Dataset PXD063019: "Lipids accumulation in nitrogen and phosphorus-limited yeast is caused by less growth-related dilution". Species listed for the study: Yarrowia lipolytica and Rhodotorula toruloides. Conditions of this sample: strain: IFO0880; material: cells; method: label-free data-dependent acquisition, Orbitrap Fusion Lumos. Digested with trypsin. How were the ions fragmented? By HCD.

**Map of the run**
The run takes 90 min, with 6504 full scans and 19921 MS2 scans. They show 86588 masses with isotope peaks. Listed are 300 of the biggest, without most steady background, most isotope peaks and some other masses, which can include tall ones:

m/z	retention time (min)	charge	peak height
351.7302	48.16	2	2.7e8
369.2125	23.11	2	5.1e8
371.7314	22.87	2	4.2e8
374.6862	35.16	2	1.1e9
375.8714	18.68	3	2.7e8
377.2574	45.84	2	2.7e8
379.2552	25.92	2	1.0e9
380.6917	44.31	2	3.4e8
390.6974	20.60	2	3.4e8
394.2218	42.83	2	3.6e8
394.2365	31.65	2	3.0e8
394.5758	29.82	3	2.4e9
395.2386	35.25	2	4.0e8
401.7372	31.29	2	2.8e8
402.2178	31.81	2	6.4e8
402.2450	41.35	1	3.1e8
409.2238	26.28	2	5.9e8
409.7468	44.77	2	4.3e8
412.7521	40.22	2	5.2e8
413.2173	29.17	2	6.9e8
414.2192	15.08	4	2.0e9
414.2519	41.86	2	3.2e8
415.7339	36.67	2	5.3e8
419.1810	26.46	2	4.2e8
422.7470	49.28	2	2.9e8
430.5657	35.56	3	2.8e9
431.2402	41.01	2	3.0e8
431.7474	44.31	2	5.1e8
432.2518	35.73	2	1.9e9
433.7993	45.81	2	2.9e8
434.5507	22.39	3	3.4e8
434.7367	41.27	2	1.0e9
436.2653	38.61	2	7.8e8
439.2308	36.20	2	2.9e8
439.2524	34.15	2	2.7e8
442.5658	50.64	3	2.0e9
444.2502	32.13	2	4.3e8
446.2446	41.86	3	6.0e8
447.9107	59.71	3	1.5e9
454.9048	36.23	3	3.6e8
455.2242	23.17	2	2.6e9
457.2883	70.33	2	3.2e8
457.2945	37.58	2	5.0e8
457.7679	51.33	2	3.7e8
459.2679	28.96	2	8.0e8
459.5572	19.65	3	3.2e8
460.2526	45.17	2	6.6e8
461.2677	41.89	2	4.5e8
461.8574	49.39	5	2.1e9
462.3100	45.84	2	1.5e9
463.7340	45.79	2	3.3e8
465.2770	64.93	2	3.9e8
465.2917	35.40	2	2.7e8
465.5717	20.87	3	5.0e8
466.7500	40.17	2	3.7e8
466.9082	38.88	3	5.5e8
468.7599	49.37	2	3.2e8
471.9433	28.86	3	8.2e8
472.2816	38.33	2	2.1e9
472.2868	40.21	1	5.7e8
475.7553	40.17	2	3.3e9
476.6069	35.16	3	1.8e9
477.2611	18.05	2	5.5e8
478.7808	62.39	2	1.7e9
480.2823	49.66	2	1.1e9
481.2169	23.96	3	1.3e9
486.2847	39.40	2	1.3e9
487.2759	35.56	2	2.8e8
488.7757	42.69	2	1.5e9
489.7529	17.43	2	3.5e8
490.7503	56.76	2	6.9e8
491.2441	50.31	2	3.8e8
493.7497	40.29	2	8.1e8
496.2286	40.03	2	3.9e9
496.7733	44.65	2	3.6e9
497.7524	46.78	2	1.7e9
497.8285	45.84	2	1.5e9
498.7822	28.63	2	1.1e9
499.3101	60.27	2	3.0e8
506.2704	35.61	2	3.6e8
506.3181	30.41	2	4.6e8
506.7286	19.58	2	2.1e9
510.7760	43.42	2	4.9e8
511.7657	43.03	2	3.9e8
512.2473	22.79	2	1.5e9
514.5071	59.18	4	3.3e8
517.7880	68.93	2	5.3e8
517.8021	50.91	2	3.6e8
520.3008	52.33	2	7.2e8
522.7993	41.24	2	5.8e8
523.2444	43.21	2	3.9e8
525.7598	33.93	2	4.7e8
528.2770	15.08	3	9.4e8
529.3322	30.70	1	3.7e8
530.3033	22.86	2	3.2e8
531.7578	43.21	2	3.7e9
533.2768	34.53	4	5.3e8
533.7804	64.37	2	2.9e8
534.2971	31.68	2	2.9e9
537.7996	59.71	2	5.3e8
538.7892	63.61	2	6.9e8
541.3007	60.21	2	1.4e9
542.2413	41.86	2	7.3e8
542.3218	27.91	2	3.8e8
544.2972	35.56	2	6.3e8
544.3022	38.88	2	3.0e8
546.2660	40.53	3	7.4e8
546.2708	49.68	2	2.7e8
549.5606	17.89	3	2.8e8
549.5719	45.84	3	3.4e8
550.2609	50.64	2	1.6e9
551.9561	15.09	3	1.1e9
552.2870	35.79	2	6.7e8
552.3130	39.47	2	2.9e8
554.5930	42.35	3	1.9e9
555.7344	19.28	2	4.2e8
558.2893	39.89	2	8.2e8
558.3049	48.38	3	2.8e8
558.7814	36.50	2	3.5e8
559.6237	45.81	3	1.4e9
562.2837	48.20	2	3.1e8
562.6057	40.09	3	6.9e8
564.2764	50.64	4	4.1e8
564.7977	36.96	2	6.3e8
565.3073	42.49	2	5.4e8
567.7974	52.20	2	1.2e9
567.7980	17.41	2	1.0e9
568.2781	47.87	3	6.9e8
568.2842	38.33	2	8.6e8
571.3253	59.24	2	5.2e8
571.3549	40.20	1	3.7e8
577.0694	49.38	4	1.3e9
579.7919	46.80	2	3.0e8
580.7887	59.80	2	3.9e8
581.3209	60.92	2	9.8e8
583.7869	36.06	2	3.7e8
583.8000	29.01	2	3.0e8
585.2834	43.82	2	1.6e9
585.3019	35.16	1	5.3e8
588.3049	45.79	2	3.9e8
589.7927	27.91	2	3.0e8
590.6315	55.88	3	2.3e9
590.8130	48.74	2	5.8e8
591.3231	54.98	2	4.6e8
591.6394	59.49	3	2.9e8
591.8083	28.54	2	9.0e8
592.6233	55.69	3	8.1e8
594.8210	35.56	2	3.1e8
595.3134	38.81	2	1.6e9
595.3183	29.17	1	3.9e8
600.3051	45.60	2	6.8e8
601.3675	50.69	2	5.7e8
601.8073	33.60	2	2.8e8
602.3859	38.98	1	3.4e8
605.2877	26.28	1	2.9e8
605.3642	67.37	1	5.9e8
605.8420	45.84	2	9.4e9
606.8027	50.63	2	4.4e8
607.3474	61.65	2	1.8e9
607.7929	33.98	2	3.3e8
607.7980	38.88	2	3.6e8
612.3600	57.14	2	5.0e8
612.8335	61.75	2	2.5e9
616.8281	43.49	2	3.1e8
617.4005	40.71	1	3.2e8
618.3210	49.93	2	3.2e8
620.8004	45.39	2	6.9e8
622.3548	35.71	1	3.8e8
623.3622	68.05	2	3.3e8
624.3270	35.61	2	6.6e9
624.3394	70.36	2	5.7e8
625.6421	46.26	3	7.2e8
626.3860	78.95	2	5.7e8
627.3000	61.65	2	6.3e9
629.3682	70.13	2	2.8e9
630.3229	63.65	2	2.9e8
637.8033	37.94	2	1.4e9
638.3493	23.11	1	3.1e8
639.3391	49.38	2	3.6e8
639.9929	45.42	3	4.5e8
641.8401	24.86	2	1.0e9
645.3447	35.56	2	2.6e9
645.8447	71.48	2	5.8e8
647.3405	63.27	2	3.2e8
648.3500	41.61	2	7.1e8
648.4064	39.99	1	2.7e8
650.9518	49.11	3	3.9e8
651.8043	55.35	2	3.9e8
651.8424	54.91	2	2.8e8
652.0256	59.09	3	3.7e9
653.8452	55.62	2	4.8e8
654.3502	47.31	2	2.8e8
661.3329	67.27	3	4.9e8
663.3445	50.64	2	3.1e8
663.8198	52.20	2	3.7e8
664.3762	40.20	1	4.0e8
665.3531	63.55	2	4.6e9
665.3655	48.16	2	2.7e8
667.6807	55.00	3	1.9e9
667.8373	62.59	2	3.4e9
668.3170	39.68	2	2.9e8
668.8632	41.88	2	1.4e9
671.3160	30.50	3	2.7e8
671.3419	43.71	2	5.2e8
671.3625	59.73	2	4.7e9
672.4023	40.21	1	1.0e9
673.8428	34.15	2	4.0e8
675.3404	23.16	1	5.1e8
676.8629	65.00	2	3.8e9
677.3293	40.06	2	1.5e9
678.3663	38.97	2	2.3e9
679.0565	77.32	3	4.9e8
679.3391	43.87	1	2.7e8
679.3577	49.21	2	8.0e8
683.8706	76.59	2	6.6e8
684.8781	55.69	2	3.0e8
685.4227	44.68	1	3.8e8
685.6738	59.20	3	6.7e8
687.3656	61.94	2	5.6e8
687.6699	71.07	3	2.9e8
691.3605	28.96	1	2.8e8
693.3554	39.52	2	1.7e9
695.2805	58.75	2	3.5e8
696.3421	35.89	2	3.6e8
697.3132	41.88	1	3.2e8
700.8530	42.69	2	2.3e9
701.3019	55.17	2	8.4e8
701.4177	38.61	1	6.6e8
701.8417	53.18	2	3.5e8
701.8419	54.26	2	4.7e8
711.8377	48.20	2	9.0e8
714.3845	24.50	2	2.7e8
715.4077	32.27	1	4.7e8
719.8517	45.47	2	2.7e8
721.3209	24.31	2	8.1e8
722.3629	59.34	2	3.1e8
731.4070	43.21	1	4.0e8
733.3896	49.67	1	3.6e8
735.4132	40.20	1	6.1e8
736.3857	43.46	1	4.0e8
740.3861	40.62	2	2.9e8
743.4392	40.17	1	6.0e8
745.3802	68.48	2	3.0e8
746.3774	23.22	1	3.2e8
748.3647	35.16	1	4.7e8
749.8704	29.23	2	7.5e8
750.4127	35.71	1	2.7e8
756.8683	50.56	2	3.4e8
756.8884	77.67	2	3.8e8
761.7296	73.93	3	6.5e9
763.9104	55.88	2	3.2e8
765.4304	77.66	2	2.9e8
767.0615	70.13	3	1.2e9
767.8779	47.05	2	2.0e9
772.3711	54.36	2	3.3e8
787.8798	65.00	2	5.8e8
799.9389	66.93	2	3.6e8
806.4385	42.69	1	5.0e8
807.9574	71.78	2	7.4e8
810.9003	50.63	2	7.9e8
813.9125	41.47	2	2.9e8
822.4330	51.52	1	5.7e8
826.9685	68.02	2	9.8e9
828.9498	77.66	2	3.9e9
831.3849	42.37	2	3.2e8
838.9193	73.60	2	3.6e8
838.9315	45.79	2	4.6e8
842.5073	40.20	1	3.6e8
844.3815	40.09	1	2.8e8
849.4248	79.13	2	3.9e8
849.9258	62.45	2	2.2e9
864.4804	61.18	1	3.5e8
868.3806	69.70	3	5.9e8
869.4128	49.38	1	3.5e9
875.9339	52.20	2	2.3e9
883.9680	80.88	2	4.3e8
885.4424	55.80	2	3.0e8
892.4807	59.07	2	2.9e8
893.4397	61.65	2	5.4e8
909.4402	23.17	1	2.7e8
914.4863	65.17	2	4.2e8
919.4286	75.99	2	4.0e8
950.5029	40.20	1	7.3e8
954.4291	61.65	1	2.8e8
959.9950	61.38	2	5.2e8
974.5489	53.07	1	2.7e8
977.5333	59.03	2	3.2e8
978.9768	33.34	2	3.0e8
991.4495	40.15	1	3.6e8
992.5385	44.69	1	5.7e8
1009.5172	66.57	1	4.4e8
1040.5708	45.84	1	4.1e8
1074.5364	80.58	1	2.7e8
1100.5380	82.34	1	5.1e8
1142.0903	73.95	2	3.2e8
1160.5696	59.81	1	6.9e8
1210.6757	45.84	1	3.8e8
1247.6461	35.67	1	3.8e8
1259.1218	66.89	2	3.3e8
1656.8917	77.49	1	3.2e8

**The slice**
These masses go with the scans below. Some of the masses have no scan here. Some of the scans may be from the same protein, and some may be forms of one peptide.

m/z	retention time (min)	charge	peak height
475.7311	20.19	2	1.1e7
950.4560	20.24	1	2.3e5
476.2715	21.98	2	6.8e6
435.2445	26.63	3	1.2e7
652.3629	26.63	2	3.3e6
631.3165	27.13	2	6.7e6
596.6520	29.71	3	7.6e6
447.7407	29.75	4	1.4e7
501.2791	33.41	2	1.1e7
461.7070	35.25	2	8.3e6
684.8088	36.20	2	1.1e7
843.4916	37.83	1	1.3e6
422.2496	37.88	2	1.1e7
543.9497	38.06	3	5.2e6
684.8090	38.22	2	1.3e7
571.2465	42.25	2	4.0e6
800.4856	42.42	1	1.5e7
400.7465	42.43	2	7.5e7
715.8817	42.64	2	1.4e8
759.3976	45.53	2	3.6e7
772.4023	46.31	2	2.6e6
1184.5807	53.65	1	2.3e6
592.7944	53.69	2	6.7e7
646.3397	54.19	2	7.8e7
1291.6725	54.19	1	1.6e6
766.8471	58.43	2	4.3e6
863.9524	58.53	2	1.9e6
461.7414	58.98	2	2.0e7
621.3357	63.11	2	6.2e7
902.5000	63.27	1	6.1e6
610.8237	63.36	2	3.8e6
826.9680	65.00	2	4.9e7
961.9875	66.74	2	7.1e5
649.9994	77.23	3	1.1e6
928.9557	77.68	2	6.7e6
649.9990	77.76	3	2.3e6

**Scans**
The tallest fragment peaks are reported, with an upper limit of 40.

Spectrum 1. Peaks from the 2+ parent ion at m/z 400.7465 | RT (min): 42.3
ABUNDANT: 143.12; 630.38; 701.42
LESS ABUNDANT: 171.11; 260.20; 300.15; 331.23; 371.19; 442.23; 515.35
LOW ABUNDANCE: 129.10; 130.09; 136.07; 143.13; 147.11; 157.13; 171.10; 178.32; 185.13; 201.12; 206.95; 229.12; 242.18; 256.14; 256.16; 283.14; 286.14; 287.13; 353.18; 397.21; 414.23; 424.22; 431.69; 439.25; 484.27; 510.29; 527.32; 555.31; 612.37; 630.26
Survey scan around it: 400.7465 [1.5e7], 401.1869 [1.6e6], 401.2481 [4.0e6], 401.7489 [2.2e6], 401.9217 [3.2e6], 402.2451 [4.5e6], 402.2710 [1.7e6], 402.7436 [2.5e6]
Peak labels: 147.11 (y_1), 260.20 (y_2), 331.23 (y_3), 515.35 (y_5), 630.38 (y_6), 701.42 (y_7), 171.11 (b_2), 286.14 (b_3), 129.10 (y_1-H2O), 130.09 (y_1-NH3), 242.18 (y_2-H2O), 612.37 (y_6-H2O), 143.12 (a_2), 157.13 (int LA-CO), 185.13 (int LA), 201.12 (int DL-CO), 229.12 (int DL), 256.16 (int LAA), 300.15 (int ADL), 371.19 (int ADLA)
Best match: VADLAALK
Match confidence: 90%
Alternative assignments: -

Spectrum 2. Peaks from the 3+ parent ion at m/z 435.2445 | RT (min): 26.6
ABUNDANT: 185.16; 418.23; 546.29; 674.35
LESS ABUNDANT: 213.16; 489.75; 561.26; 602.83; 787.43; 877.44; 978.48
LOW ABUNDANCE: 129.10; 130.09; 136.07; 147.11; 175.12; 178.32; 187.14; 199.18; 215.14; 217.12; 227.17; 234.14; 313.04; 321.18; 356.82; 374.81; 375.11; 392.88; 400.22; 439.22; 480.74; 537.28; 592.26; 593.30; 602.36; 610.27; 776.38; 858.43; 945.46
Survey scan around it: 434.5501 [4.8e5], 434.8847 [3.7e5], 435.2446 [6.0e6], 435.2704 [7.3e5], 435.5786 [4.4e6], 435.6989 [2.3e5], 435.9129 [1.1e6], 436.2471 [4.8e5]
Peak labels: 147.11 (y_1), 234.14 (y_2), 321.18 (y_3), 418.23 (y_4), 776.38 (y_7), 877.44 (y_8), 439.22 (y_8++), 978.48 (y_9), 489.75 (y_9++), 546.29 (y_10++), 602.83 (y_11++), 213.16 (b_2), 129.10 (y_1-H2O), 130.09 (y_1-NH3), 217.12 (y_2-NH3), 400.22 (y_4-H2O), 480.74 (y_9-H2O++), 537.28 (y_10-H2O++), 185.16 (a_2), 187.14 (int IT-CO), 199.18 (int LI-CO), 215.14 (int IT), 227.17 (int LI)
Best match: VLITTSRDPSSK
Match confidence: 99%
Alternative assignments: -

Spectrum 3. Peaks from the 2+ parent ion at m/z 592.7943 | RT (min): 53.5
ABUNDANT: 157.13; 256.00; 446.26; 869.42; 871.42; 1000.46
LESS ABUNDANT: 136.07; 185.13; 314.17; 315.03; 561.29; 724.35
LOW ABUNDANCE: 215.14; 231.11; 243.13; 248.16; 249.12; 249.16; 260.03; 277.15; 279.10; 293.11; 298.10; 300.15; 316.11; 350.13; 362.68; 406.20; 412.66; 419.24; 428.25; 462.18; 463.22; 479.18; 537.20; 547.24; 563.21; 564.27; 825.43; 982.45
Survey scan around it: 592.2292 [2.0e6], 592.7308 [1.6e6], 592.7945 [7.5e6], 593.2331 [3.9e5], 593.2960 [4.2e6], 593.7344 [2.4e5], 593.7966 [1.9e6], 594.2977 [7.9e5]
Peak labels: 248.16 (y_2), 446.26 (y_4), 561.29 (y_5), 724.35 (y_6), 362.68 (y_6++), 871.42 (y_7), 1000.46 (y_8), 185.13 (b_2), 314.17 (b_3), 428.25 (y_4-H2O), 982.45 (y_8-H2O), 157.13 (a_2), 215.14 (int LE-CO), 243.13 (int LE), 279.10 (int YD), 300.15 (int PTT), 136.07 (Imm-Y)
Best match: ALEFYDPTTK
Match confidence: 99%
Alternative assignments: -

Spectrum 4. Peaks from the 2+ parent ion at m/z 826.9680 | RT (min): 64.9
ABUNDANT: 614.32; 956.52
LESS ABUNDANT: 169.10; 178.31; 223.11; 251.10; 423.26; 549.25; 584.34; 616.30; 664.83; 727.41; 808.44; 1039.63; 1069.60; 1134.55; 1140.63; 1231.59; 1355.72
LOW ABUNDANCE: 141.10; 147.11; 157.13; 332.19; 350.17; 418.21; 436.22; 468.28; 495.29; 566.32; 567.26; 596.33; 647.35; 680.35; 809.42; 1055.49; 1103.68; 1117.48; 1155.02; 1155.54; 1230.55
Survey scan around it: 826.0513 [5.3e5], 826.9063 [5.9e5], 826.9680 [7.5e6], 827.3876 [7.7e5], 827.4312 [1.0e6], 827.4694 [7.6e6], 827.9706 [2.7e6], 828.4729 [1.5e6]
Peak labels: 147.11 (y_1), 332.19 (y_3), 614.32 (y_6), 727.41 (y_7), 956.52 (y_9), 1069.60 (y_10), 1140.63 (y_11), 1355.72 (y_14), 584.34 (b_7), 1039.63 (b_11), 495.29 (b_6-H2O), 566.32 (b_7-H2O), 157.13 (a_2)
Best match: ALLGSAALTQIPNAQGK
Match confidence: 99%
Alternative assignments: -

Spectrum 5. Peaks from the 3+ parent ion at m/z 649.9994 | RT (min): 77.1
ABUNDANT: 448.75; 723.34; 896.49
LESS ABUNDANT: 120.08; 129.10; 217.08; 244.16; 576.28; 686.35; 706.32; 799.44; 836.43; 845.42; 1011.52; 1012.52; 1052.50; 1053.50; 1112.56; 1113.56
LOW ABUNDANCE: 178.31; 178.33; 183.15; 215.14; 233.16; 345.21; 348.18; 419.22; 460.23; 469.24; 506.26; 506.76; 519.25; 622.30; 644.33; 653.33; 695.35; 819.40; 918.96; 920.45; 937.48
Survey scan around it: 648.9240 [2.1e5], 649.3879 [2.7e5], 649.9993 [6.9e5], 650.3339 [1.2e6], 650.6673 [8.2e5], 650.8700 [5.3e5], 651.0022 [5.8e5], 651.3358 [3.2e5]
Peak labels: 244.16 (y_2), 345.21 (y_3), 686.35 (y_5), 799.44 (y_6), 896.49 (y_7), 448.75 (y_7++), 1011.52 (y_8), 506.26 (y_8++), 1112.56 (y_9), 576.28 (b_5), 723.34 (b_6), 836.43 (b_7), 937.48 (b_8), 469.24 (b_8++), 1052.50 (b_9), 129.10 (y_1-H2O), 706.32 (b_6-NH3), 819.40 (b_7-NH3), 920.45 (b_8-NH3), 460.23 (b_8-H2O++), 695.35 (a_6), 215.14 (int IT), 217.08 (int TD), 419.22 (int GFIT), 653.33 (int PIC(nem)LT), 120.08 (Imm-F), 506.76 (y_8++ isotope), 1012.52 (y_8 isotope), 1053.50 (b_9 isotope), 1113.56 (y_9 isotope)
Best match: KFENGFITDPIC(nem)LTPK
Match confidence: 99%
Alternative assignments: -

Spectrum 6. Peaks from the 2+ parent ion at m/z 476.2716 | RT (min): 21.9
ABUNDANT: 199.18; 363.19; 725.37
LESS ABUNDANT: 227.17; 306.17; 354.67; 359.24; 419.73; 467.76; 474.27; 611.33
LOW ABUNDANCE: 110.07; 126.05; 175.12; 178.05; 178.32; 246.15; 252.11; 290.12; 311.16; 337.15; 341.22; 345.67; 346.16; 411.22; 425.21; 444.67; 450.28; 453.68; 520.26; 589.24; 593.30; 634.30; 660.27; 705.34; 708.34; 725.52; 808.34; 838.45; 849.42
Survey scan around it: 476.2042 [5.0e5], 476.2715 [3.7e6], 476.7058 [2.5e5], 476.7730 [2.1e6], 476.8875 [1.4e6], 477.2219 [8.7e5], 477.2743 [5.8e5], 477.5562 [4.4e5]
Peak labels: 175.12 (y_1), 246.15 (y_2), 359.24 (y_3), 474.27 (y_4), 611.33 (y_5), 306.17 (y_5++), 725.37 (y_6), 363.19 (y_6++), 838.45 (y_7), 419.73 (y_7++), 227.17 (b_2), 341.22 (b_3), 593.30 (b_5), 708.34 (y_6-NH3), 354.67 (y_6-NH3++), 411.22 (y_7-NH3++), 199.18 (a_2), 467.76 (parent-NH3++), 252.11 (int NH), 110.07 (Imm-H)
Best match: LINHDIAR
Match confidence: 99%
Alternative assignments: -

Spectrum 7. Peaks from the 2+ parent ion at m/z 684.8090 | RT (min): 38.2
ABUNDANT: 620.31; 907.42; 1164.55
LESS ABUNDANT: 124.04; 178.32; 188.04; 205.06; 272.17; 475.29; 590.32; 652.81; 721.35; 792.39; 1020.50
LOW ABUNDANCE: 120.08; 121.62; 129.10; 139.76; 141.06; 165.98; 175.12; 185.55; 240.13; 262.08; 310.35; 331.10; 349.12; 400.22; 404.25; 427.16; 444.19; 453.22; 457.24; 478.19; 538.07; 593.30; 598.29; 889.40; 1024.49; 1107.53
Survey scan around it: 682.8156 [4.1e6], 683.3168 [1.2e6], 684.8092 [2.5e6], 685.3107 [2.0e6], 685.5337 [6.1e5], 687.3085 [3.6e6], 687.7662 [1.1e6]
Peak labels: 404.25 (y_4), 475.29 (y_5), 590.32 (y_6), 721.35 (y_7), 792.39 (y_8), 907.42 (y_9), 1020.50 (y_10), 1107.53 (y_11), 1164.55 (y_12), 205.06 (b_2), 262.08 (b_3), 349.12 (b_4), 129.10 (y_1-H2O), 889.40 (y_9-H2O), 141.06 (b_2-CH4SO), 331.10 (b_4-H2O), 444.19 (b_5-H2O), 652.81 (parent-CH4SO++)
Best match: GM(ox)GSIDAMDAGTVK
Match confidence: 99%
Alternative assignments: -

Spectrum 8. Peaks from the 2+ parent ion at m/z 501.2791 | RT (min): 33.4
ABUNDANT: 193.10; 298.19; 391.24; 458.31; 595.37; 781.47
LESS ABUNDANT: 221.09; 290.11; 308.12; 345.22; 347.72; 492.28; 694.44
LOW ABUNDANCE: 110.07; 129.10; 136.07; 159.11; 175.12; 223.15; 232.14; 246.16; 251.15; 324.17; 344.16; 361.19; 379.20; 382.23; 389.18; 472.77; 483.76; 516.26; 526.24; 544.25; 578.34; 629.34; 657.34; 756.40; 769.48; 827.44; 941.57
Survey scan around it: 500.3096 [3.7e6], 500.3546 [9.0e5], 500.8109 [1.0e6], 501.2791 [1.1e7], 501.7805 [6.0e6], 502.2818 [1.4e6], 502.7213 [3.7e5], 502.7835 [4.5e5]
Peak labels: 175.12 (y_1), 246.16 (y_2), 345.22 (y_3), 458.31 (y_4), 595.37 (y_5), 298.19 (y_5++), 694.44 (y_6), 347.72 (y_6++), 781.47 (y_7), 391.24 (y_7++), 472.77 (y_8++), 221.09 (b_2), 308.12 (b_3), 544.25 (b_5), 657.34 (b_6), 756.40 (b_7), 827.44 (b_8), 578.34 (y_5-NH3), 382.23 (y_7-H2O++), 290.11 (b_3-H2O), 389.18 (b_4-H2O), 526.24 (b_5-H2O), 193.10 (a_2), 516.26 (a_5), 629.34 (a_6), 223.15 (int HI-CO), 251.15 (int HI), 324.17 (int SVH), 110.07 (Imm-H), 136.07 (Imm-Y)
Best match: GYSVHIVAR
Match confidence: 99%
Alternative assignments: -

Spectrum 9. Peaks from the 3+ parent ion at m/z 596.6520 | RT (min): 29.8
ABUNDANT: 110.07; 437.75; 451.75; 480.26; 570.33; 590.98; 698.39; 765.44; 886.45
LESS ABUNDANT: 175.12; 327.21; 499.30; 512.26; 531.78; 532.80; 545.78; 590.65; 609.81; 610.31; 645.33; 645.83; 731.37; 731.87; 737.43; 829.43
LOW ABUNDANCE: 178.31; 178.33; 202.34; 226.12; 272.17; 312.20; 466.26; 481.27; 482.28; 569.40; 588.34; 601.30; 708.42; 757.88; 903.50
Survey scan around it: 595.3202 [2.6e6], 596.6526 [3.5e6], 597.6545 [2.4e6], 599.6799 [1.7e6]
Peak labels: 175.12 (y_1), 499.30 (y_4), 570.33 (y_5), 698.39 (y_6), 829.43 (y_7), 886.45 (y_8), 512.26 (y_9++), 731.37 (y_15++), 327.21 (b_3), 708.42 (b_8), 765.44 (b_9), 451.75 (b_10++), 480.26 (b_11++), 545.78 (b_12++), 609.81 (b_13++), 645.33 (b_14++), 757.88 (b_16++), 601.30 (b_13-NH3++), 737.43 (a_9), 590.65 (parent-H2O+++), 590.98 (parent-NH3+++), 226.12 (int PQ), 110.07 (Imm-H), 610.31 (b_13++ isotope), 645.83 (b_14++ isotope)
Best match: VARPAGVGGHGMQAPQVR
Match confidence: 99%
Alternative assignments: -

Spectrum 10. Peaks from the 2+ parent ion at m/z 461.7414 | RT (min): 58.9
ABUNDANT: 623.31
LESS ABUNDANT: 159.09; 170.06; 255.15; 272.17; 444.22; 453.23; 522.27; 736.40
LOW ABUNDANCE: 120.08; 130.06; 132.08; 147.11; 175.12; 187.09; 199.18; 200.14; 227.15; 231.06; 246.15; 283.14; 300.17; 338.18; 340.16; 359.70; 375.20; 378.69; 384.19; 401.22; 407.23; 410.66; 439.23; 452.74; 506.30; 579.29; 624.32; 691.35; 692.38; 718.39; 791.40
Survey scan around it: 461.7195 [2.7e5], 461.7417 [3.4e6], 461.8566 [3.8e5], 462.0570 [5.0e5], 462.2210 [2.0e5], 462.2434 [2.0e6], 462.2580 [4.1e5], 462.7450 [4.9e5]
Peak labels: 175.12 (y_1), 246.15 (y_2), 375.20 (y_3), 522.27 (y_4), 623.31 (y_5), 736.40 (y_6), 300.17 (b_2), 401.22 (b_3), 718.39 (y_6-H2O), 359.70 (y_6-H2O++), 272.17 (a_2), 452.74 (parent-H2O++), 453.23 (parent-NH3++), 120.08 (Imm-F), 159.09 (Imm-W)
Best match: WLTFEAR
Match confidence: 99%
Alternative assignments: -

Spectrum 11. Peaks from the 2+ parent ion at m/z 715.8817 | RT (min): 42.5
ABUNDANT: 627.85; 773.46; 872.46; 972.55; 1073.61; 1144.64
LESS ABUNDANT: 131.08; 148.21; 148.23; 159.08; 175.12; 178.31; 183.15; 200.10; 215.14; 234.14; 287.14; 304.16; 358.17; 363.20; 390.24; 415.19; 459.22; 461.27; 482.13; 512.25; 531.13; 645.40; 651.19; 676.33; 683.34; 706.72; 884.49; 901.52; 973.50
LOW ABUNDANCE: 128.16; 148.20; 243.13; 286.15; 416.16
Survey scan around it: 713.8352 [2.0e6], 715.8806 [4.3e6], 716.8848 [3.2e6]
Peak labels: 234.14 (y_2), 390.24 (y_4), 461.27 (y_5), 645.40 (y_7), 773.46 (y_8), 901.52 (y_9), 972.55 (y_10), 1073.61 (y_11), 1144.64 (y_12), 159.08 (b_2), 287.14 (b_3), 358.17 (b_4), 459.22 (b_5), 884.49 (y_9-NH3), 627.85 (y_13-H2O++), 512.25 (b_6-H2O), 131.08 (a_2), 200.10 (int AQ)
Best match: SAQATAQQALAGVSK
Match confidence: 99%
Alternative assignments: -

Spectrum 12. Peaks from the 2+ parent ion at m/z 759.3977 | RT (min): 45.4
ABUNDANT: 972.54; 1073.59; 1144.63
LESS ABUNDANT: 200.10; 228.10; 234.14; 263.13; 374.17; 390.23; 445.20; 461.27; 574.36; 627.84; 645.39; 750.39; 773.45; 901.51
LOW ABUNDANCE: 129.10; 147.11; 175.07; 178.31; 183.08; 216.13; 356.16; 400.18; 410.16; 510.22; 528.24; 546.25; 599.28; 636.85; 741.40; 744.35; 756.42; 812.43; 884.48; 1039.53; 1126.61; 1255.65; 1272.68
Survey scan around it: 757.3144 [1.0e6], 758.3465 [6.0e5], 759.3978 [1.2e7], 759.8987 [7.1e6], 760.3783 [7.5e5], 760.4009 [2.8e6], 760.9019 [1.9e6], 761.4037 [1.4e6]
Against scan 11, this peptide measures about 87.03 Da heavier. The peaks in common include that scan's y_4, y_5, y_7, y_8, y_9, y_10, y_11 and y_12. Shifted by that mass: scan 11's b_3 to 374.17 (b_4 here), b_4 to 445.20 (b_5 here), b_5 to 546.25 (b_6 here).
Peak labels: 147.11 (y_1), 234.14 (y_2), 390.23 (y_4), 461.27 (y_5), 574.36 (y_6), 645.39 (y_7), 773.45 (y_8), 901.51 (y_9), 972.54 (y_10), 1073.59 (y_11), 1144.63 (y_12), 1272.68 (y_13), 636.85 (y_13++), 175.07 (b_2), 374.17 (b_4), 445.20 (b_5), 546.25 (b_6), 129.10 (y_1-H2O), 216.13 (y_2-H2O), 756.42 (y_8-NH3), 884.48 (y_9-NH3), 1126.61 (y_12-H2O), 1255.65 (y_13-NH3), 627.84 (y_13-H2O++), 228.10 (b_3-H2O), 356.16 (b_4-H2O), 528.24 (b_6-H2O), 599.28 (b_7-H2O), 750.39 (parent-H2O++), 200.10 (int AQ)
Best match: SSAQATAQQALAGVSK
Match confidence: 99%
Alternative assignments: -

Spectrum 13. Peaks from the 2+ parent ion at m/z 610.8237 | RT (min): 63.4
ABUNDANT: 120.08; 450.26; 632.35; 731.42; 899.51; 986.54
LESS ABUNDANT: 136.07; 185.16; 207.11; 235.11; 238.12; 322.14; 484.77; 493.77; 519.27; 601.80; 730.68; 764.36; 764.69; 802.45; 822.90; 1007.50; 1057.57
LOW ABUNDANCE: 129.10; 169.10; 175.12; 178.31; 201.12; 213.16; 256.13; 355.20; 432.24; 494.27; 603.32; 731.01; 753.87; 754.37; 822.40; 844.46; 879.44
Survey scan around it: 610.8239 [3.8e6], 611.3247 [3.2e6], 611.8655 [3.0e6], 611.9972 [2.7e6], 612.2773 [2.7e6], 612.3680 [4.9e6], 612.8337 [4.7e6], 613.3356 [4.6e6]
Peak labels: 175.12 (y_1), 432.24 (y_3), 519.27 (y_4), 632.35 (y_5), 731.42 (y_6), 802.45 (y_7), 899.51 (y_8), 450.26 (y_8++), 986.54 (y_9), 493.77 (y_9++), 1057.57 (y_10), 235.11 (b_2), 322.14 (b_3), 484.77 (y_9-H2O++), 207.11 (a_2), 169.10 (int PA), 185.16 (int VL-CO), 201.12 (int LS), 213.16 (int VL), 238.12 (int ASP-H2O), 256.13 (int ASP), 355.20 (int SPAV), 136.07 (Imm-Y)
Best match: YASPAVLSAWR
Match confidence: 99%
Alternative assignments: -

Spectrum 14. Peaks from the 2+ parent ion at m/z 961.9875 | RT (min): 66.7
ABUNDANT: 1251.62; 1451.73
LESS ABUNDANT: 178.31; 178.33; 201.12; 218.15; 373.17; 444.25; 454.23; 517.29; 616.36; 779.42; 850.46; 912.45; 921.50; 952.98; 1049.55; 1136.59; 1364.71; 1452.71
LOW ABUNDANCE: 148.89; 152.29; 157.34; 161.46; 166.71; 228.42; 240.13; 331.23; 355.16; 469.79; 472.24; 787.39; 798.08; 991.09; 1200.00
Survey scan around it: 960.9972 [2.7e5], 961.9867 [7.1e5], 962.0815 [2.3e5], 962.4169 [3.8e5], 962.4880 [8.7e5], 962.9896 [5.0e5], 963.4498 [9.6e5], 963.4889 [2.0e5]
Peak labels: 218.15 (y_2), 331.23 (y_3), 517.29 (y_5), 616.36 (y_6), 779.42 (y_7), 850.46 (y_8), 921.50 (y_9), 1049.55 (y_10), 1136.59 (y_11), 1251.62 (y_12), 1364.71 (y_13), 1451.73 (y_14), 912.45 (y_18++), 201.12 (b_2), 373.17 (b_4), 472.24 (b_5), 355.16 (b_4-H2O), 454.23 (b_5-H2O), 952.98 (parent-H2O++)
Best match: VTN(deam)GVSLDSQAAYVDAIAK
Match confidence: 98%
Alternative assignments: -

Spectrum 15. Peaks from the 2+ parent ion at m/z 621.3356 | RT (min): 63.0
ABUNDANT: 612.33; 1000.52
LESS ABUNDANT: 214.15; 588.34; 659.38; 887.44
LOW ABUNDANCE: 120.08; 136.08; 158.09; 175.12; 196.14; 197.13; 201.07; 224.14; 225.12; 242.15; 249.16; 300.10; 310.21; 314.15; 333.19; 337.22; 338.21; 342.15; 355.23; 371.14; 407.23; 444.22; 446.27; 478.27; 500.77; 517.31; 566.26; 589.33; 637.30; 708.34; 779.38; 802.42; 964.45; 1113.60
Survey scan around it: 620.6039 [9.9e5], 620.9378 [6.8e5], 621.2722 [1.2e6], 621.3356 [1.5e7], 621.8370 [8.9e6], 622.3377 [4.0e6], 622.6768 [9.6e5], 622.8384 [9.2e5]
Peak labels: 175.12 (y_1), 333.19 (y_3), 446.27 (y_4), 517.31 (y_5), 588.34 (y_6), 659.38 (y_7), 887.44 (y_8), 444.22 (y_8++), 1000.52 (y_9), 500.77 (y_9++), 1113.60 (y_10), 242.15 (b_2), 355.23 (b_3), 158.09 (y_1-NH3), 224.14 (b_2-H2O), 225.12 (b_2-NH3), 337.22 (b_3-H2O), 338.21 (b_3-NH3), 566.26 (b_4-NH3), 637.30 (b_5-NH3), 708.34 (b_6-NH3), 779.38 (b_7-NH3), 214.15 (a_2), 612.33 (parent-H2O++), 300.10 (int C(nem)A), 314.15 (int LC(nem)-CO), 342.15 (int LC(nem)), 371.14 (int C(nem)AA)
Best match: QLLC(nem)AAAIGTR
Match confidence: 50%
Alternative assignments: QLIC(nem)AAAIGTR [50%]

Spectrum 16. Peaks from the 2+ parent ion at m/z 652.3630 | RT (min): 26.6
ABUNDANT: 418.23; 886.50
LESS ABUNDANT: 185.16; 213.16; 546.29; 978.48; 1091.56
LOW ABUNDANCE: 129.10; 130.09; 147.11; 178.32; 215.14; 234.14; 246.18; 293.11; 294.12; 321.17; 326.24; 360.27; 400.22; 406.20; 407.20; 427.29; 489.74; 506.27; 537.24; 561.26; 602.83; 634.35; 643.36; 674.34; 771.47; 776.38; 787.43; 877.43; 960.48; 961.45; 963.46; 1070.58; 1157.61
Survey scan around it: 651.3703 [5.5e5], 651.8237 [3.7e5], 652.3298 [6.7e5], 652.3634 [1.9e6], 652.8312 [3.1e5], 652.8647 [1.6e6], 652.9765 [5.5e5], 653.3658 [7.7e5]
The same neutral mass as scan 2, in a different charge state and at about the same time. Recurring here: scan 2's y_3, y_4, y_7, y_8, y_9, y_9++, y_10++ and y_11++.
Peak labels: 147.11 (y_1), 234.14 (y_2), 321.17 (y_3), 418.23 (y_4), 776.38 (y_7), 877.43 (y_8), 978.48 (y_9), 489.74 (y_9++), 1091.56 (y_10), 546.29 (y_10++), 602.83 (y_11++), 213.16 (b_2), 326.24 (b_3), 427.29 (b_4), 771.47 (b_7), 886.50 (b_8), 1070.58 (b_10), 1157.61 (b_11), 129.10 (y_1-H2O), 130.09 (y_1-NH3), 400.22 (y_4-H2O), 960.48 (y_9-H2O), 961.45 (y_9-NH3), 185.16 (a_2), 643.36 (parent-H2O++), 215.14 (int IT)
Best match: VLITTSRDPSSK
Match confidence: 99%
Alternative assignments: -

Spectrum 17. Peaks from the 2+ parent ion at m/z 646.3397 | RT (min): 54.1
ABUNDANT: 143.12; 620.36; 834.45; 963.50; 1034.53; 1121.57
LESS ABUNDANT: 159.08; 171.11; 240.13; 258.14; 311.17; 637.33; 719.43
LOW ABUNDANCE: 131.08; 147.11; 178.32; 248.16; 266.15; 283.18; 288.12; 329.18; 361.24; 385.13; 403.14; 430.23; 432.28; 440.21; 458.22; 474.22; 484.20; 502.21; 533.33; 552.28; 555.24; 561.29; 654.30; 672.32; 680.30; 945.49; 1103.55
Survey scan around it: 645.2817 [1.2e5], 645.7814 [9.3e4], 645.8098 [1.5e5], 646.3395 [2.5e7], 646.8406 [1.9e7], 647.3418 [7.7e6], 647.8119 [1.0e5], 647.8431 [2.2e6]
Peak labels: 147.11 (y_1), 248.16 (y_2), 361.24 (y_3), 432.28 (y_4), 533.33 (y_5), 620.36 (y_6), 719.43 (y_7), 834.45 (y_8), 963.50 (y_9), 1034.53 (y_10), 1121.57 (y_11), 561.29 (y_11++), 171.11 (b_2), 258.14 (b_3), 329.18 (b_4), 458.22 (b_5), 672.32 (b_7), 945.49 (y_9-H2O), 1103.55 (y_11-H2O), 552.28 (y_11-H2O++), 240.13 (b_3-H2O), 311.17 (b_4-H2O), 440.21 (b_5-H2O), 555.24 (b_6-H2O), 654.30 (b_7-H2O), 143.12 (a_2), 430.23 (a_5), 637.33 (parent-H2O++), 131.08 (int SA-CO), 159.08 (int SA), 288.12 (int SAE), 403.14 (int SAED)
Best match: GLSAEDVSTALTK
Match confidence: 99%
Alternative assignments: -

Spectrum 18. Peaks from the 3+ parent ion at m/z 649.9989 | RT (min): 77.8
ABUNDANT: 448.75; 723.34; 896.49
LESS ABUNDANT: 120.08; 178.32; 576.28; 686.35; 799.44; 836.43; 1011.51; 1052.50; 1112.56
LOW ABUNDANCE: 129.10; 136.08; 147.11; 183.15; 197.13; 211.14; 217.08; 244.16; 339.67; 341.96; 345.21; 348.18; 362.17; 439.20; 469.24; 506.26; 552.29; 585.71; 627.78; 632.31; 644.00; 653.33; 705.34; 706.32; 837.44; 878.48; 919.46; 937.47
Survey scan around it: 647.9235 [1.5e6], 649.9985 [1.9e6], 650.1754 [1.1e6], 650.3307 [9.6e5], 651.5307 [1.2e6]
The same precursor as scan 5. Shared peaks include that scan's y_3, y_5, y_6, y_7, y_7++, y_8, y_8++ and y_9.
Peak labels: 147.11 (y_1), 244.16 (y_2), 345.21 (y_3), 686.35 (y_5), 799.44 (y_6), 896.49 (y_7), 448.75 (y_7++), 1011.51 (y_8), 506.26 (y_8++), 1112.56 (y_9), 576.28 (b_5), 723.34 (b_6), 362.17 (b_6++), 836.43 (b_7), 937.47 (b_8), 469.24 (b_8++), 1052.50 (b_9), 129.10 (y_1-H2O), 878.48 (y_7-H2O), 706.32 (b_6-NH3), 919.46 (b_8-H2O), 183.15 (int PI-CO), 211.14 (int PI), 217.08 (int TD), 439.20 (int PIC(nem)), 653.33 (int PIC(nem)LT), 120.08 (Imm-F)
Best match: KFENGFITDPIC(nem)LTPK
Match confidence: 99%
Alternative assignments: -

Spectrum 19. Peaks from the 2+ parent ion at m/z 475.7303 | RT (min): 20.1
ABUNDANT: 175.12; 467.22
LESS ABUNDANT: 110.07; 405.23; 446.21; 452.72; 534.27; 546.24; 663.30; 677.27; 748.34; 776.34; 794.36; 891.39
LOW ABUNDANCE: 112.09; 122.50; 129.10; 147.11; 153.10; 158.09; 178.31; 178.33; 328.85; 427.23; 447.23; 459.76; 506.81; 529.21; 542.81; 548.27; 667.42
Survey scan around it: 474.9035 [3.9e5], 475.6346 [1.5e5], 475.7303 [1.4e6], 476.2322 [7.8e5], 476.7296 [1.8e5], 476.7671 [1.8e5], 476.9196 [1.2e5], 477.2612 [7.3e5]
Peak labels: 175.12 (y_1), 405.23 (y_3), 534.27 (y_4), 663.30 (y_5), 794.36 (y_6), 546.24 (b_4), 677.27 (b_5), 776.34 (b_6), 158.09 (y_1-NH3), 529.21 (b_4-NH3), 467.22 (parent-NH3++), 112.09 (Imm-R-NH3)
Best match: RMEEMVR
Match confidence: 95%
Alternative assignments: -

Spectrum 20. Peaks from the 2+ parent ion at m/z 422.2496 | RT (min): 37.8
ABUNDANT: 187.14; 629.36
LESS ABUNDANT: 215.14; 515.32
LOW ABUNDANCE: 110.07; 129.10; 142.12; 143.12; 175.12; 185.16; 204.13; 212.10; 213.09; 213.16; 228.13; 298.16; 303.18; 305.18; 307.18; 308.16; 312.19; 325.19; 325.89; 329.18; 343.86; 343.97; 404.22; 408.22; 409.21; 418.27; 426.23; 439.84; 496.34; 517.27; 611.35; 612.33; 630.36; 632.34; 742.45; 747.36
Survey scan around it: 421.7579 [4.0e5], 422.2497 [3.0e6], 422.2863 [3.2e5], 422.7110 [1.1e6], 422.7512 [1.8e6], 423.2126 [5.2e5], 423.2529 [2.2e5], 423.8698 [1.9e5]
Peak labels: 204.13 (y_2), 305.18 (y_3), 418.27 (y_4), 515.32 (y_5), 629.36 (y_6), 742.45 (y_7), 215.14 (b_2), 329.18 (b_3), 426.23 (b_4), 129.10 (y_1-H2O), 611.35 (y_6-H2O), 612.33 (y_6-NH3), 408.22 (b_4-H2O), 409.21 (b_4-NH3), 187.14 (a_2), 212.10 (int NP), 228.13 (int IN), 312.19 (int PLT), 325.19 (int INP)
Best match: TINPLTGK
Match confidence: 99%
Alternative assignments: -

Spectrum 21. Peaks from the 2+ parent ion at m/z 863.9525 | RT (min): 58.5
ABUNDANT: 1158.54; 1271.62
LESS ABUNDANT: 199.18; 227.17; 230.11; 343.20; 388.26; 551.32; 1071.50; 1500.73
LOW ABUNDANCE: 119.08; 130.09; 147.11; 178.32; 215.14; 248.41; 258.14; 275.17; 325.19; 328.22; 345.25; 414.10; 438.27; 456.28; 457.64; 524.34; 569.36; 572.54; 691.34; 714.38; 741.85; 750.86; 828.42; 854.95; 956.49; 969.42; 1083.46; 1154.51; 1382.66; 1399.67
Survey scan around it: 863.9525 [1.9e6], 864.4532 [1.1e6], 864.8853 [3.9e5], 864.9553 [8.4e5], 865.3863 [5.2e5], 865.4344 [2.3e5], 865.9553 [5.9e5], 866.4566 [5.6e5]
Peak labels: 147.11 (y_1), 275.17 (y_2), 388.26 (y_3), 551.32 (y_4), 714.38 (y_5), 828.42 (y_6), 956.49 (y_7), 1071.50 (y_8), 1158.54 (y_9), 1271.62 (y_10), 1399.67 (y_11), 1500.73 (y_12), 750.86 (y_12++), 227.17 (b_2), 328.22 (b_3), 456.28 (b_4), 569.36 (b_5), 130.09 (y_1-NH3), 258.14 (y_2-NH3), 1382.66 (y_11-NH3), 691.34 (y_11-H2O++), 741.85 (y_12-H2O++), 438.27 (b_4-H2O), 199.18 (a_2), 854.95 (parent-H2O++), 215.14 (int LT), 230.11 (int TQ), 325.19 (int LTQ-H2O), 343.20 (int LTQ)
Best match: ILTQLSDQNYYLQK
Match confidence: 99%
Alternative assignments: -

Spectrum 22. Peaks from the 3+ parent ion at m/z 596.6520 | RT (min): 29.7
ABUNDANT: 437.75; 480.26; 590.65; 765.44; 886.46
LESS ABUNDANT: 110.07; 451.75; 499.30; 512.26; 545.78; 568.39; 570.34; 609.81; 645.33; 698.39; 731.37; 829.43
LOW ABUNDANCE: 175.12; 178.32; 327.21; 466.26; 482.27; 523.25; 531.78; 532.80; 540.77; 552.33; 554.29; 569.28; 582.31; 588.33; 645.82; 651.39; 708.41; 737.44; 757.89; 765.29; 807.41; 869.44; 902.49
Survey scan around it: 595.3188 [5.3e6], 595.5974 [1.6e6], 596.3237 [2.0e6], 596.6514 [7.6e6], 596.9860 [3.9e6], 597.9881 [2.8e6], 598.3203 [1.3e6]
The same precursor as scan 9 and at about the same time. Recurring here: that scan's y_1, y_4, y_5, y_6, y_7, y_8, y_9++ and y_15++.
Peak labels: 175.12 (y_1), 499.30 (y_4), 570.34 (y_5), 698.39 (y_6), 829.43 (y_7), 886.46 (y_8), 512.26 (y_9++), 540.77 (y_10++), 569.28 (y_11++), 731.37 (y_15++), 327.21 (b_3), 552.33 (b_6), 651.39 (b_7), 708.41 (b_8), 765.44 (b_9), 902.49 (b_10), 451.75 (b_10++), 480.26 (b_11++), 545.78 (b_12++), 609.81 (b_13++), 645.33 (b_14++), 482.27 (y_4-NH3), 737.44 (a_9), 590.65 (parent-H2O+++), 110.07 (Imm-H)
Best match: VARPAGVGGHGMQAPQVR
Match confidence: 99%
Alternative assignments: -

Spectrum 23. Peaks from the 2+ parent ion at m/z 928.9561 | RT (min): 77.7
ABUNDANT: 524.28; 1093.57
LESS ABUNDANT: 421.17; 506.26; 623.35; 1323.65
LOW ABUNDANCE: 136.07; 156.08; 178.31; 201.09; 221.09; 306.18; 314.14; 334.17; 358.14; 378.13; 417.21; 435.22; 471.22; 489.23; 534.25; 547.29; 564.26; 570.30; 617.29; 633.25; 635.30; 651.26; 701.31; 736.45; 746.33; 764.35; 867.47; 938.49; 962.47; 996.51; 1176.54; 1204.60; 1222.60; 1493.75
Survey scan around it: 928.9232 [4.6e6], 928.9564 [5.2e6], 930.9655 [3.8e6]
Peak labels: 156.08 (y_1), 314.14 (y_3), 524.28 (y_5), 623.35 (y_6), 867.47 (y_8), 996.51 (y_9), 1093.57 (y_10), 547.29 (y_10++), 1222.60 (y_11), 1323.65 (y_12), 1493.75 (y_14), 201.09 (b_2), 421.17 (b_4), 534.25 (b_5), 635.30 (b_6), 764.35 (b_7), 506.26 (y_5-H2O), 1204.60 (y_11-H2O), 617.29 (b_6-H2O), 746.33 (b_7-H2O), 221.09 (int YG), 334.17 (int YGI), 358.14 (int PEM), 435.22 (int YGIT), 471.22 (int PEMI), 570.30 (int PEMIV), 136.07 (Imm-Y)
Best match: AEYGITEPEMIVPISAH
Match confidence: 99%
Alternative assignments: -

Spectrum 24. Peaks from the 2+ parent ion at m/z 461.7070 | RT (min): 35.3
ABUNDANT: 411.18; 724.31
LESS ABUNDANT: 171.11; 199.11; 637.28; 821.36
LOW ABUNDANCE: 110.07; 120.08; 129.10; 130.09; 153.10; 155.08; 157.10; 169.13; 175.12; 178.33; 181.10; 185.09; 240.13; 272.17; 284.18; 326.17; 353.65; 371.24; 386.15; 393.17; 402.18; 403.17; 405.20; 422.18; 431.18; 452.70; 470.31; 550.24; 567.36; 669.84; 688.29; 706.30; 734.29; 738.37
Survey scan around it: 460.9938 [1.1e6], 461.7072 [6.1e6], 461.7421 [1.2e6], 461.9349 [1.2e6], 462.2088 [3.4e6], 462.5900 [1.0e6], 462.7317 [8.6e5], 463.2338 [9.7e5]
Peak labels: 175.12 (y_1), 403.17 (y_2), 550.24 (y_3), 637.28 (y_4), 724.31 (y_5), 821.36 (y_6), 411.18 (y_6++), 199.11 (b_2), 386.15 (y_2-NH3), 706.30 (y_5-H2O), 353.65 (y_5-H2O++), 402.18 (y_6-H2O++), 181.10 (b_2-H2O), 171.11 (a_2), 452.70 (parent-H2O++), 157.10 (int PS-CO), 185.09 (int PS), 120.08 (Imm-F)
Best match: TPSSFC(nem)R
Match confidence: 99%
Alternative assignments: -

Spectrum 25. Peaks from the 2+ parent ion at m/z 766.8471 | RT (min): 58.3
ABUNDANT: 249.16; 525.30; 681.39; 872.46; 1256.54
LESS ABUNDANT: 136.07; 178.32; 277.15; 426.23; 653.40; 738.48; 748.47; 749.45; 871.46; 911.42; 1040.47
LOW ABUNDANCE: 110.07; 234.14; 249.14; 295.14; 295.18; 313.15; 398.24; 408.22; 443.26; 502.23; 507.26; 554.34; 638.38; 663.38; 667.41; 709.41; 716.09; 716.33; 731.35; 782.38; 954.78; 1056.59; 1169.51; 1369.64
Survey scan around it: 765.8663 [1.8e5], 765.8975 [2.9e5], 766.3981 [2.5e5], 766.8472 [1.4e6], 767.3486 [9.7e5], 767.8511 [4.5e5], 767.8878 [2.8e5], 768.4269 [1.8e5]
Peak labels: 234.14 (y_2), 507.26 (y_4), 782.38 (y_6), 911.42 (y_7), 1040.47 (y_8), 1169.51 (y_9), 1256.54 (y_10), 1369.64 (y_11), 277.15 (b_2), 249.16 (a_2), 136.07 (Imm-Y)
Best match: YLSEEEFQSWSK
Match confidence: 99%
Alternative assignments: -

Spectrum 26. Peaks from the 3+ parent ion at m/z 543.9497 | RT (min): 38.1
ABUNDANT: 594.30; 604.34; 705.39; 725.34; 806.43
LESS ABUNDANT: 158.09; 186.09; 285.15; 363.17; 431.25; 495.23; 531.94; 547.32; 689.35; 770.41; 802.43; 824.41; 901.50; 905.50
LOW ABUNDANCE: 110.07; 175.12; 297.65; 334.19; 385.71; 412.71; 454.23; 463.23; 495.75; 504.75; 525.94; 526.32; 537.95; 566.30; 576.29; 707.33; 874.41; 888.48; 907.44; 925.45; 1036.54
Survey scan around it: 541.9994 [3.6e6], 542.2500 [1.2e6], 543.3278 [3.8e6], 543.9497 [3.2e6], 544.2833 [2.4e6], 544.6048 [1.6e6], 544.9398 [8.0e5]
Peak labels: 175.12 (y_1), 547.32 (y_5), 604.34 (y_6), 705.39 (y_7), 806.43 (y_8), 905.50 (y_9), 1036.54 (y_10), 495.23 (b_5), 594.30 (b_6), 297.65 (b_6++), 725.34 (b_7), 363.17 (b_7++), 824.41 (b_8), 412.71 (b_8++), 925.45 (b_9), 463.23 (b_9++), 158.09 (y_1-NH3), 888.48 (y_9-NH3), 576.29 (b_6-H2O), 707.33 (b_7-H2O), 907.44 (b_9-H2O), 454.23 (b_9-H2O++), 504.75 (b_10-H2O++), 566.30 (a_6), 537.95 (parent-H2O+++), 110.07 (Imm-H)
Best match: HTGAQVMVTTGGTTLR
Match confidence: 99%
Alternative assignments: -

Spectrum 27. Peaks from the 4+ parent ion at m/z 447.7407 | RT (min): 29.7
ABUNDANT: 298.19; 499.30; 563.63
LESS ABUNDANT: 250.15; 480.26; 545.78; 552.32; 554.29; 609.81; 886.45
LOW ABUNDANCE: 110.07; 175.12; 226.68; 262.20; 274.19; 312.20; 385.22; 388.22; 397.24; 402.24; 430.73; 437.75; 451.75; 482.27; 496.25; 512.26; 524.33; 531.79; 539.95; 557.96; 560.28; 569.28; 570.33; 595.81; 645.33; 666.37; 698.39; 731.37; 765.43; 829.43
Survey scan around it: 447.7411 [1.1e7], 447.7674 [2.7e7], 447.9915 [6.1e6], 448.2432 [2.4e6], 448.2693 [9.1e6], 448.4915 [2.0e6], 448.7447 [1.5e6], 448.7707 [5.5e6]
Same neutral mass as scan 9, at another charge and at about the same time. Shared peaks include scan 9's y_1, y_4, y_5, y_6, y_7, y_8, y_9++ and y_15++.
Peak labels: 175.12 (y_1), 274.19 (y_2), 402.24 (y_3), 499.30 (y_4), 250.15 (y_4++), 570.33 (y_5), 698.39 (y_6), 829.43 (y_7), 886.45 (y_8), 512.26 (y_9++), 569.28 (y_11++), 731.37 (y_15++), 539.95 (y_16+++), 563.63 (y_17+++), 552.32 (b_6), 765.43 (b_9), 451.75 (b_10++), 480.26 (b_11++), 545.78 (b_12++), 609.81 (b_13++), 645.33 (b_14++), 385.22 (y_3-NH3), 524.33 (a_6), 110.07 (Imm-H)
Best match: VARPAGVGGHGMQAPQVR
Match confidence: 99%
Alternative assignments: -

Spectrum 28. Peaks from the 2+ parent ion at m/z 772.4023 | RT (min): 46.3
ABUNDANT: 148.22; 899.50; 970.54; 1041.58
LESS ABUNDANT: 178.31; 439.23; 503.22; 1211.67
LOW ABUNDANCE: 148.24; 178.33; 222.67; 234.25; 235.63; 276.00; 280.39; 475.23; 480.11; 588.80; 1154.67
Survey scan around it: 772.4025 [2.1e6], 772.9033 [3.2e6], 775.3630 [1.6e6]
Peak labels: 899.50 (y_10), 970.54 (y_11), 1041.58 (y_12), 1154.67 (y_13), 1211.67 (y_14), 503.22 (b_6), 475.23 (a_6)
Best match: GGAM(ox)GLAAGGAGAVALQR
Match confidence: 90%
Alternative assignments: -

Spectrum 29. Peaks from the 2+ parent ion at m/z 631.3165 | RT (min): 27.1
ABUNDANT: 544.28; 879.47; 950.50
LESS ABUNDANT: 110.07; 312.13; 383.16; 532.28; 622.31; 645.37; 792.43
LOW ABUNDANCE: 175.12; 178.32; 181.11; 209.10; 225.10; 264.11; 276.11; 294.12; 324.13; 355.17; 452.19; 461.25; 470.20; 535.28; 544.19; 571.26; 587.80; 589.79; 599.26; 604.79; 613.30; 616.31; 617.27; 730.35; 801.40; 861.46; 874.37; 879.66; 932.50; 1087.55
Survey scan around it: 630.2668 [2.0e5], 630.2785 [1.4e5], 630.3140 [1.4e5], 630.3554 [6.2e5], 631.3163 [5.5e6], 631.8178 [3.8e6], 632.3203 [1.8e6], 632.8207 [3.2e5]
Peak labels: 175.12 (y_1), 461.25 (y_4), 532.28 (y_5), 645.37 (y_6), 792.43 (y_7), 879.47 (y_8), 950.50 (y_9), 544.28 (y_10++), 587.80 (y_11++), 312.13 (b_3), 383.16 (b_4), 470.20 (b_5), 617.27 (b_6), 730.35 (b_7), 861.46 (y_8-H2O), 932.50 (y_9-H2O), 535.28 (y_10-H2O++), 294.12 (b_3-H2O), 452.19 (b_5-H2O), 599.26 (b_6-H2O), 355.17 (a_4), 622.31 (parent-H2O++), 181.11 (int HA-CO), 209.10 (int HA), 225.10 (int SH), 110.07 (Imm-H)
Best match: SSHASFLASQAR
Match confidence: 99%
Alternative assignments: -

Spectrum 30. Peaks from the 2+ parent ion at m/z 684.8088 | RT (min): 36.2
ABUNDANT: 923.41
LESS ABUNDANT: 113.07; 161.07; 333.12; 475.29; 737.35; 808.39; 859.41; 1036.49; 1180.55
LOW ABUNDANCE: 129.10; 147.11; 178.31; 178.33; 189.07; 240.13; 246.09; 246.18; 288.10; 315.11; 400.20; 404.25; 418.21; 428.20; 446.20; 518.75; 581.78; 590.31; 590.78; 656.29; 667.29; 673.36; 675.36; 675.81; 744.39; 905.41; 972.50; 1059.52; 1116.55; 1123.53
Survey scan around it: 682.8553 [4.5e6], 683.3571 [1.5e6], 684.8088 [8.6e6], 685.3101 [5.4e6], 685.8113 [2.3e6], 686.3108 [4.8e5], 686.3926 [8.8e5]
The same precursor as scan 7, but 2 min earlier. A modification may sit on another residue here, which would move the fragments between the two sites. The peaks in common include that scan's y_4, y_5 and y_6.
Peak labels: 147.11 (y_1), 246.18 (y_2), 404.25 (y_4), 475.29 (y_5), 590.31 (y_6), 737.35 (y_7), 808.39 (y_8), 923.41 (y_9), 1036.49 (y_10), 518.75 (y_10++), 1123.53 (y_11), 1180.55 (y_12), 590.78 (y_12++), 189.07 (b_2), 246.09 (b_3), 333.12 (b_4), 446.20 (b_5), 129.10 (y_1-H2O), 744.39 (y_8-CH4SO), 859.41 (y_9-CH4SO), 905.41 (y_9-H2O), 972.50 (y_10-CH4SO), 1059.52 (y_11-CH4SO), 1116.55 (y_12-CH4SO), 581.78 (y_12-H2O++), 315.11 (b_4-H2O), 428.20 (b_5-H2O), 161.07 (a_2), 418.21 (a_5), 675.81 (parent-H2O++)
Best match: GMGSIDAM(ox)DAGTVK
Match confidence: 99%
Alternative assignments: -

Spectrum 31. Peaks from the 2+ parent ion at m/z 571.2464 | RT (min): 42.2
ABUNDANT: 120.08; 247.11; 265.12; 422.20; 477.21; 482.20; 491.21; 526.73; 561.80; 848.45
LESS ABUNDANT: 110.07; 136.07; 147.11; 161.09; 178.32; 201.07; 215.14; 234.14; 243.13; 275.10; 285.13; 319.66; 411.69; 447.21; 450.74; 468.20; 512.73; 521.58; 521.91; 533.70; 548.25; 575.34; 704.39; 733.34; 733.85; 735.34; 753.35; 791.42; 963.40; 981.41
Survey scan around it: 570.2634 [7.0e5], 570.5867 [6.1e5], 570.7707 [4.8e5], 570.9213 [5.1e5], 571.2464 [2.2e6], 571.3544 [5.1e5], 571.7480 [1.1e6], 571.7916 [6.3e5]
Peak labels: 161.09 (y_2), 285.13 (b_2), 422.20 (b_3), 753.35 (b_6), 981.41 (b_7), 491.21 (b_7++), 526.73 (b_8++), 735.34 (b_6-H2O), 963.40 (b_7-H2O), 482.20 (b_7-H2O++), 110.07 (Imm-H), 120.08 (Imm-F)
Best match: FHHPFSC(nem)AA
Match confidence: 70%
Alternative assignments: -

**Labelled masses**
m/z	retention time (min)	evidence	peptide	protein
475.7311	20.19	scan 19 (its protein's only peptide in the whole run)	RMEEMVR	Serine/arginine repetitive matrix protein 2 (A0A0K3CCC7) (rests on one peptide)
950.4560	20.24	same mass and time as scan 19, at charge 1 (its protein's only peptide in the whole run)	RMEEMVR	Serine/arginine repetitive matrix protein 2 (A0A0K3CCC7) (rests on one peptide)
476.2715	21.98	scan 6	LINHDIAR	dipeptidyl-peptidase III (A0A0K3CRE9)
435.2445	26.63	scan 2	VLITTSRDPSSK	U3 small nucleolar ribonucleoprotein protein IMP4 (A0A511KDZ9)
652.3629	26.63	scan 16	VLITTSRDPSSK	U3 small nucleolar ribonucleoprotein protein IMP4 (A0A511KDZ9)
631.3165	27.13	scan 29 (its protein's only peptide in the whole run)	SSHASFLASQAR	FGENESH: predicted gene_14.8 protein (A0A0K3CPG8) (rests on one peptide)
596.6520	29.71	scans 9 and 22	VARPAGVGGHGMQAPQVR	RNA helicase (A0A0K3CR90)
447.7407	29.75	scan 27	VARPAGVGGHGMQAPQVR	RNA helicase (A0A0K3CR90)
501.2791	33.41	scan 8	GYSVHIVAR	BY PROTMAP: gi|342321546|gb|EGU13479.1| D-amino-acid oxidase [Rhodotorula glutinis ATCC 204091] (A0A0K3CHW6)
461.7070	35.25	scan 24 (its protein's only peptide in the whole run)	TPSSFC(nem)R	ubiquitinyl hydrolase 1 (A0A0K3CHG9) (rests on one peptide)
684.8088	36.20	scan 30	GMGSIDAM(ox)DAGTVK	Inosine-5'-monophosphate dehydrogenase (A0A0K3CAJ2)
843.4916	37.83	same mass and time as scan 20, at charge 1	TINPLTGK	dipeptidyl-peptidase III (A0A0K3CRE9)
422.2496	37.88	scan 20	TINPLTGK	dipeptidyl-peptidase III (A0A0K3CRE9)
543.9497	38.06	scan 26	HTGAQVMVTTGGTTLR	RNA helicase (A0A0K3CR90)
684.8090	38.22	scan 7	GM(ox)GSIDAMDAGTVK	Inosine-5'-monophosphate dehydrogenase (A0A0K3CAJ2)
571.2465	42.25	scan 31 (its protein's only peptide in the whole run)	FHHPFSC(nem)AA (uncertain)	BY PROTMAP: gi|472582429|gb|EMS20115.1| neutral amino acid permease [Rhodosporidium toruloides NP11] gi|647402443|emb|CDR48697.1| RHTO0S19e02674g1_1 [Rhodosporidium toruloides] (A0A0K3CLH5), if the peptide is right (rests on one peptide)
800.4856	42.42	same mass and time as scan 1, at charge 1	VADLAALK	dipeptidyl-peptidase III (A0A0K3CRE9)
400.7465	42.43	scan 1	VADLAALK	dipeptidyl-peptidase III (A0A0K3CRE9)
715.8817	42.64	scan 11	SAQATAQQALAGVSK	F-type H+-transporting ATPase subunit g (A0A0K3C563)
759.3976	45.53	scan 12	SSAQATAQQALAGVSK	F-type H+-transporting ATPase subunit g (A0A0K3C563)
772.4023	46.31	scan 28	GGAM(ox)GLAAGGAGAVALQR	BY PROTMAP: gi|342321546|gb|EGU13479.1| D-amino-acid oxidase [Rhodotorula glutinis ATCC 204091] (A0A0K3CHW6)
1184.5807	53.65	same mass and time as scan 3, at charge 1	ALEFYDPTTK	dipeptidyl-peptidase III (A0A0K3CRE9)
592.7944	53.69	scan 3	ALEFYDPTTK	dipeptidyl-peptidase III (A0A0K3CRE9)
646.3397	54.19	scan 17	GLSAEDVSTALTK	sphinganine-1-phosphate aldolase (A0A061B0X5)
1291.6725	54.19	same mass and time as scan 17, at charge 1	GLSAEDVSTALTK	sphinganine-1-phosphate aldolase (A0A061B0X5)
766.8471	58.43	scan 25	YLSEEEFQSWSK	P-type phospholipid transporter (A0A0K3CL41)
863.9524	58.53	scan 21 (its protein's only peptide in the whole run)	ILTQLSDQNYYLQK	BY PROTMAP: gi|472582131|gb|EMS19833.1| COPII-coated vesicle protein SurF4/Erv29 [Rhodosporidium toruloides NP11] gi|647394276|emb|CDR35504.1| RHTO0S01e00826g1_1 [Rhodosporidium toruloides] (A0A0K3CKY0) (rests on one peptide)
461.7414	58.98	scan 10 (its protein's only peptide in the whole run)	WLTFEAR	Conserved oligomeric Golgi complex subunit 6 (A0A2S9ZY36) (rests on one peptide)
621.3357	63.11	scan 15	QLLC(nem)AAAIGTR (I or L uncertain)	Inosine-5'-monophosphate dehydrogenase (A0A0K3CAJ2)
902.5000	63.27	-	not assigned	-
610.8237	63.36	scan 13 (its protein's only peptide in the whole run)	YASPAVLSAWR	BY PROTMAP: gi|472580560|gb|EMS18349.1| protein of Nucleotide-diphospho-sugar transferase, predicted family [Rhodosporidium toruloides NP11] gi|647403519|emb|CDR49622.1| RHTO0S29e00100g1_1 [Rhodosp... (A0A0K3CQ32) (rests on one peptide)
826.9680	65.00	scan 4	ALLGSAALTQIPNAQGK	BY PROTMAP: gi|342321546|gb|EGU13479.1| D-amino-acid oxidase [Rhodotorula glutinis ATCC 204091] (A0A0K3CHW6)
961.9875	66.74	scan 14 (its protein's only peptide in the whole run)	VTN(deam)GVSLDSQAAYVDAIAK	MIT domain-containing protein (A0A0K3CCV5) (rests on one peptide)
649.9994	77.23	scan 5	KFENGFITDPIC(nem)LTPK	Inosine-5'-monophosphate dehydrogenase (A0A0K3CAJ2)
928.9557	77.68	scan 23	AEYGITEPEMIVPISAH	sphinganine-1-phosphate aldolase (A0A061B0X5)
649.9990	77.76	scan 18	KFENGFITDPIC(nem)LTPK	Inosine-5'-monophosphate dehydrogenase (A0A0K3CAJ2)

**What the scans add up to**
- Scans 1, 3, 6 and 20: 4 peptides of dipeptidyl-peptidase III (FGENESH: predicted gene_18.100, A0A0K3CRE9). These scans cover residues 131-138, 562-569, 640-649 and 666-673 of its 790 residues.
- Scans 4, 8 and 28: 3 peptides of BY PROTMAP: gi|342321546|gb|EGU13479.1| D-amino-acid oxidase [Rhodotorula glutinis ATCC 204091] (FGENESH: predicted gene_8.264, A0A0K3CHW6). These scans cover residues 63-71, 549-566 and 701-717 of its 748 residues.
- Scans 5, 7, 15, 18 and 30: 3 peptides of Inosine-5'-monophosphate dehydrogenase (FGENESH: predicted gene_1.27, A0A0K3CAJ2). These scans cover residues 116-131, 248-258 and 418-431 of its 532 residues.
- Scans 9, 22, 26 and 27: 2 peptides of RNA helicase (FGENESH: predicted gene_18.30, A0A0K3CR90). These scans cover residues 136-151 and 436-453 of its 557 residues.
- Scans 11 and 12: 2 peptides of F-type H+-transporting ATPase subunit g (FGENESH: predicted gene_1.635, A0A0K3C563). These scans cover residues 35-50 of its 165 residues.
- Scans 17 and 23: 2 peptides of sphinganine-1-phosphate aldolase (RHTO0S_06e00496g, A0A061B0X5). These scans cover residues 109-121 and 225-241 of its 559 residues.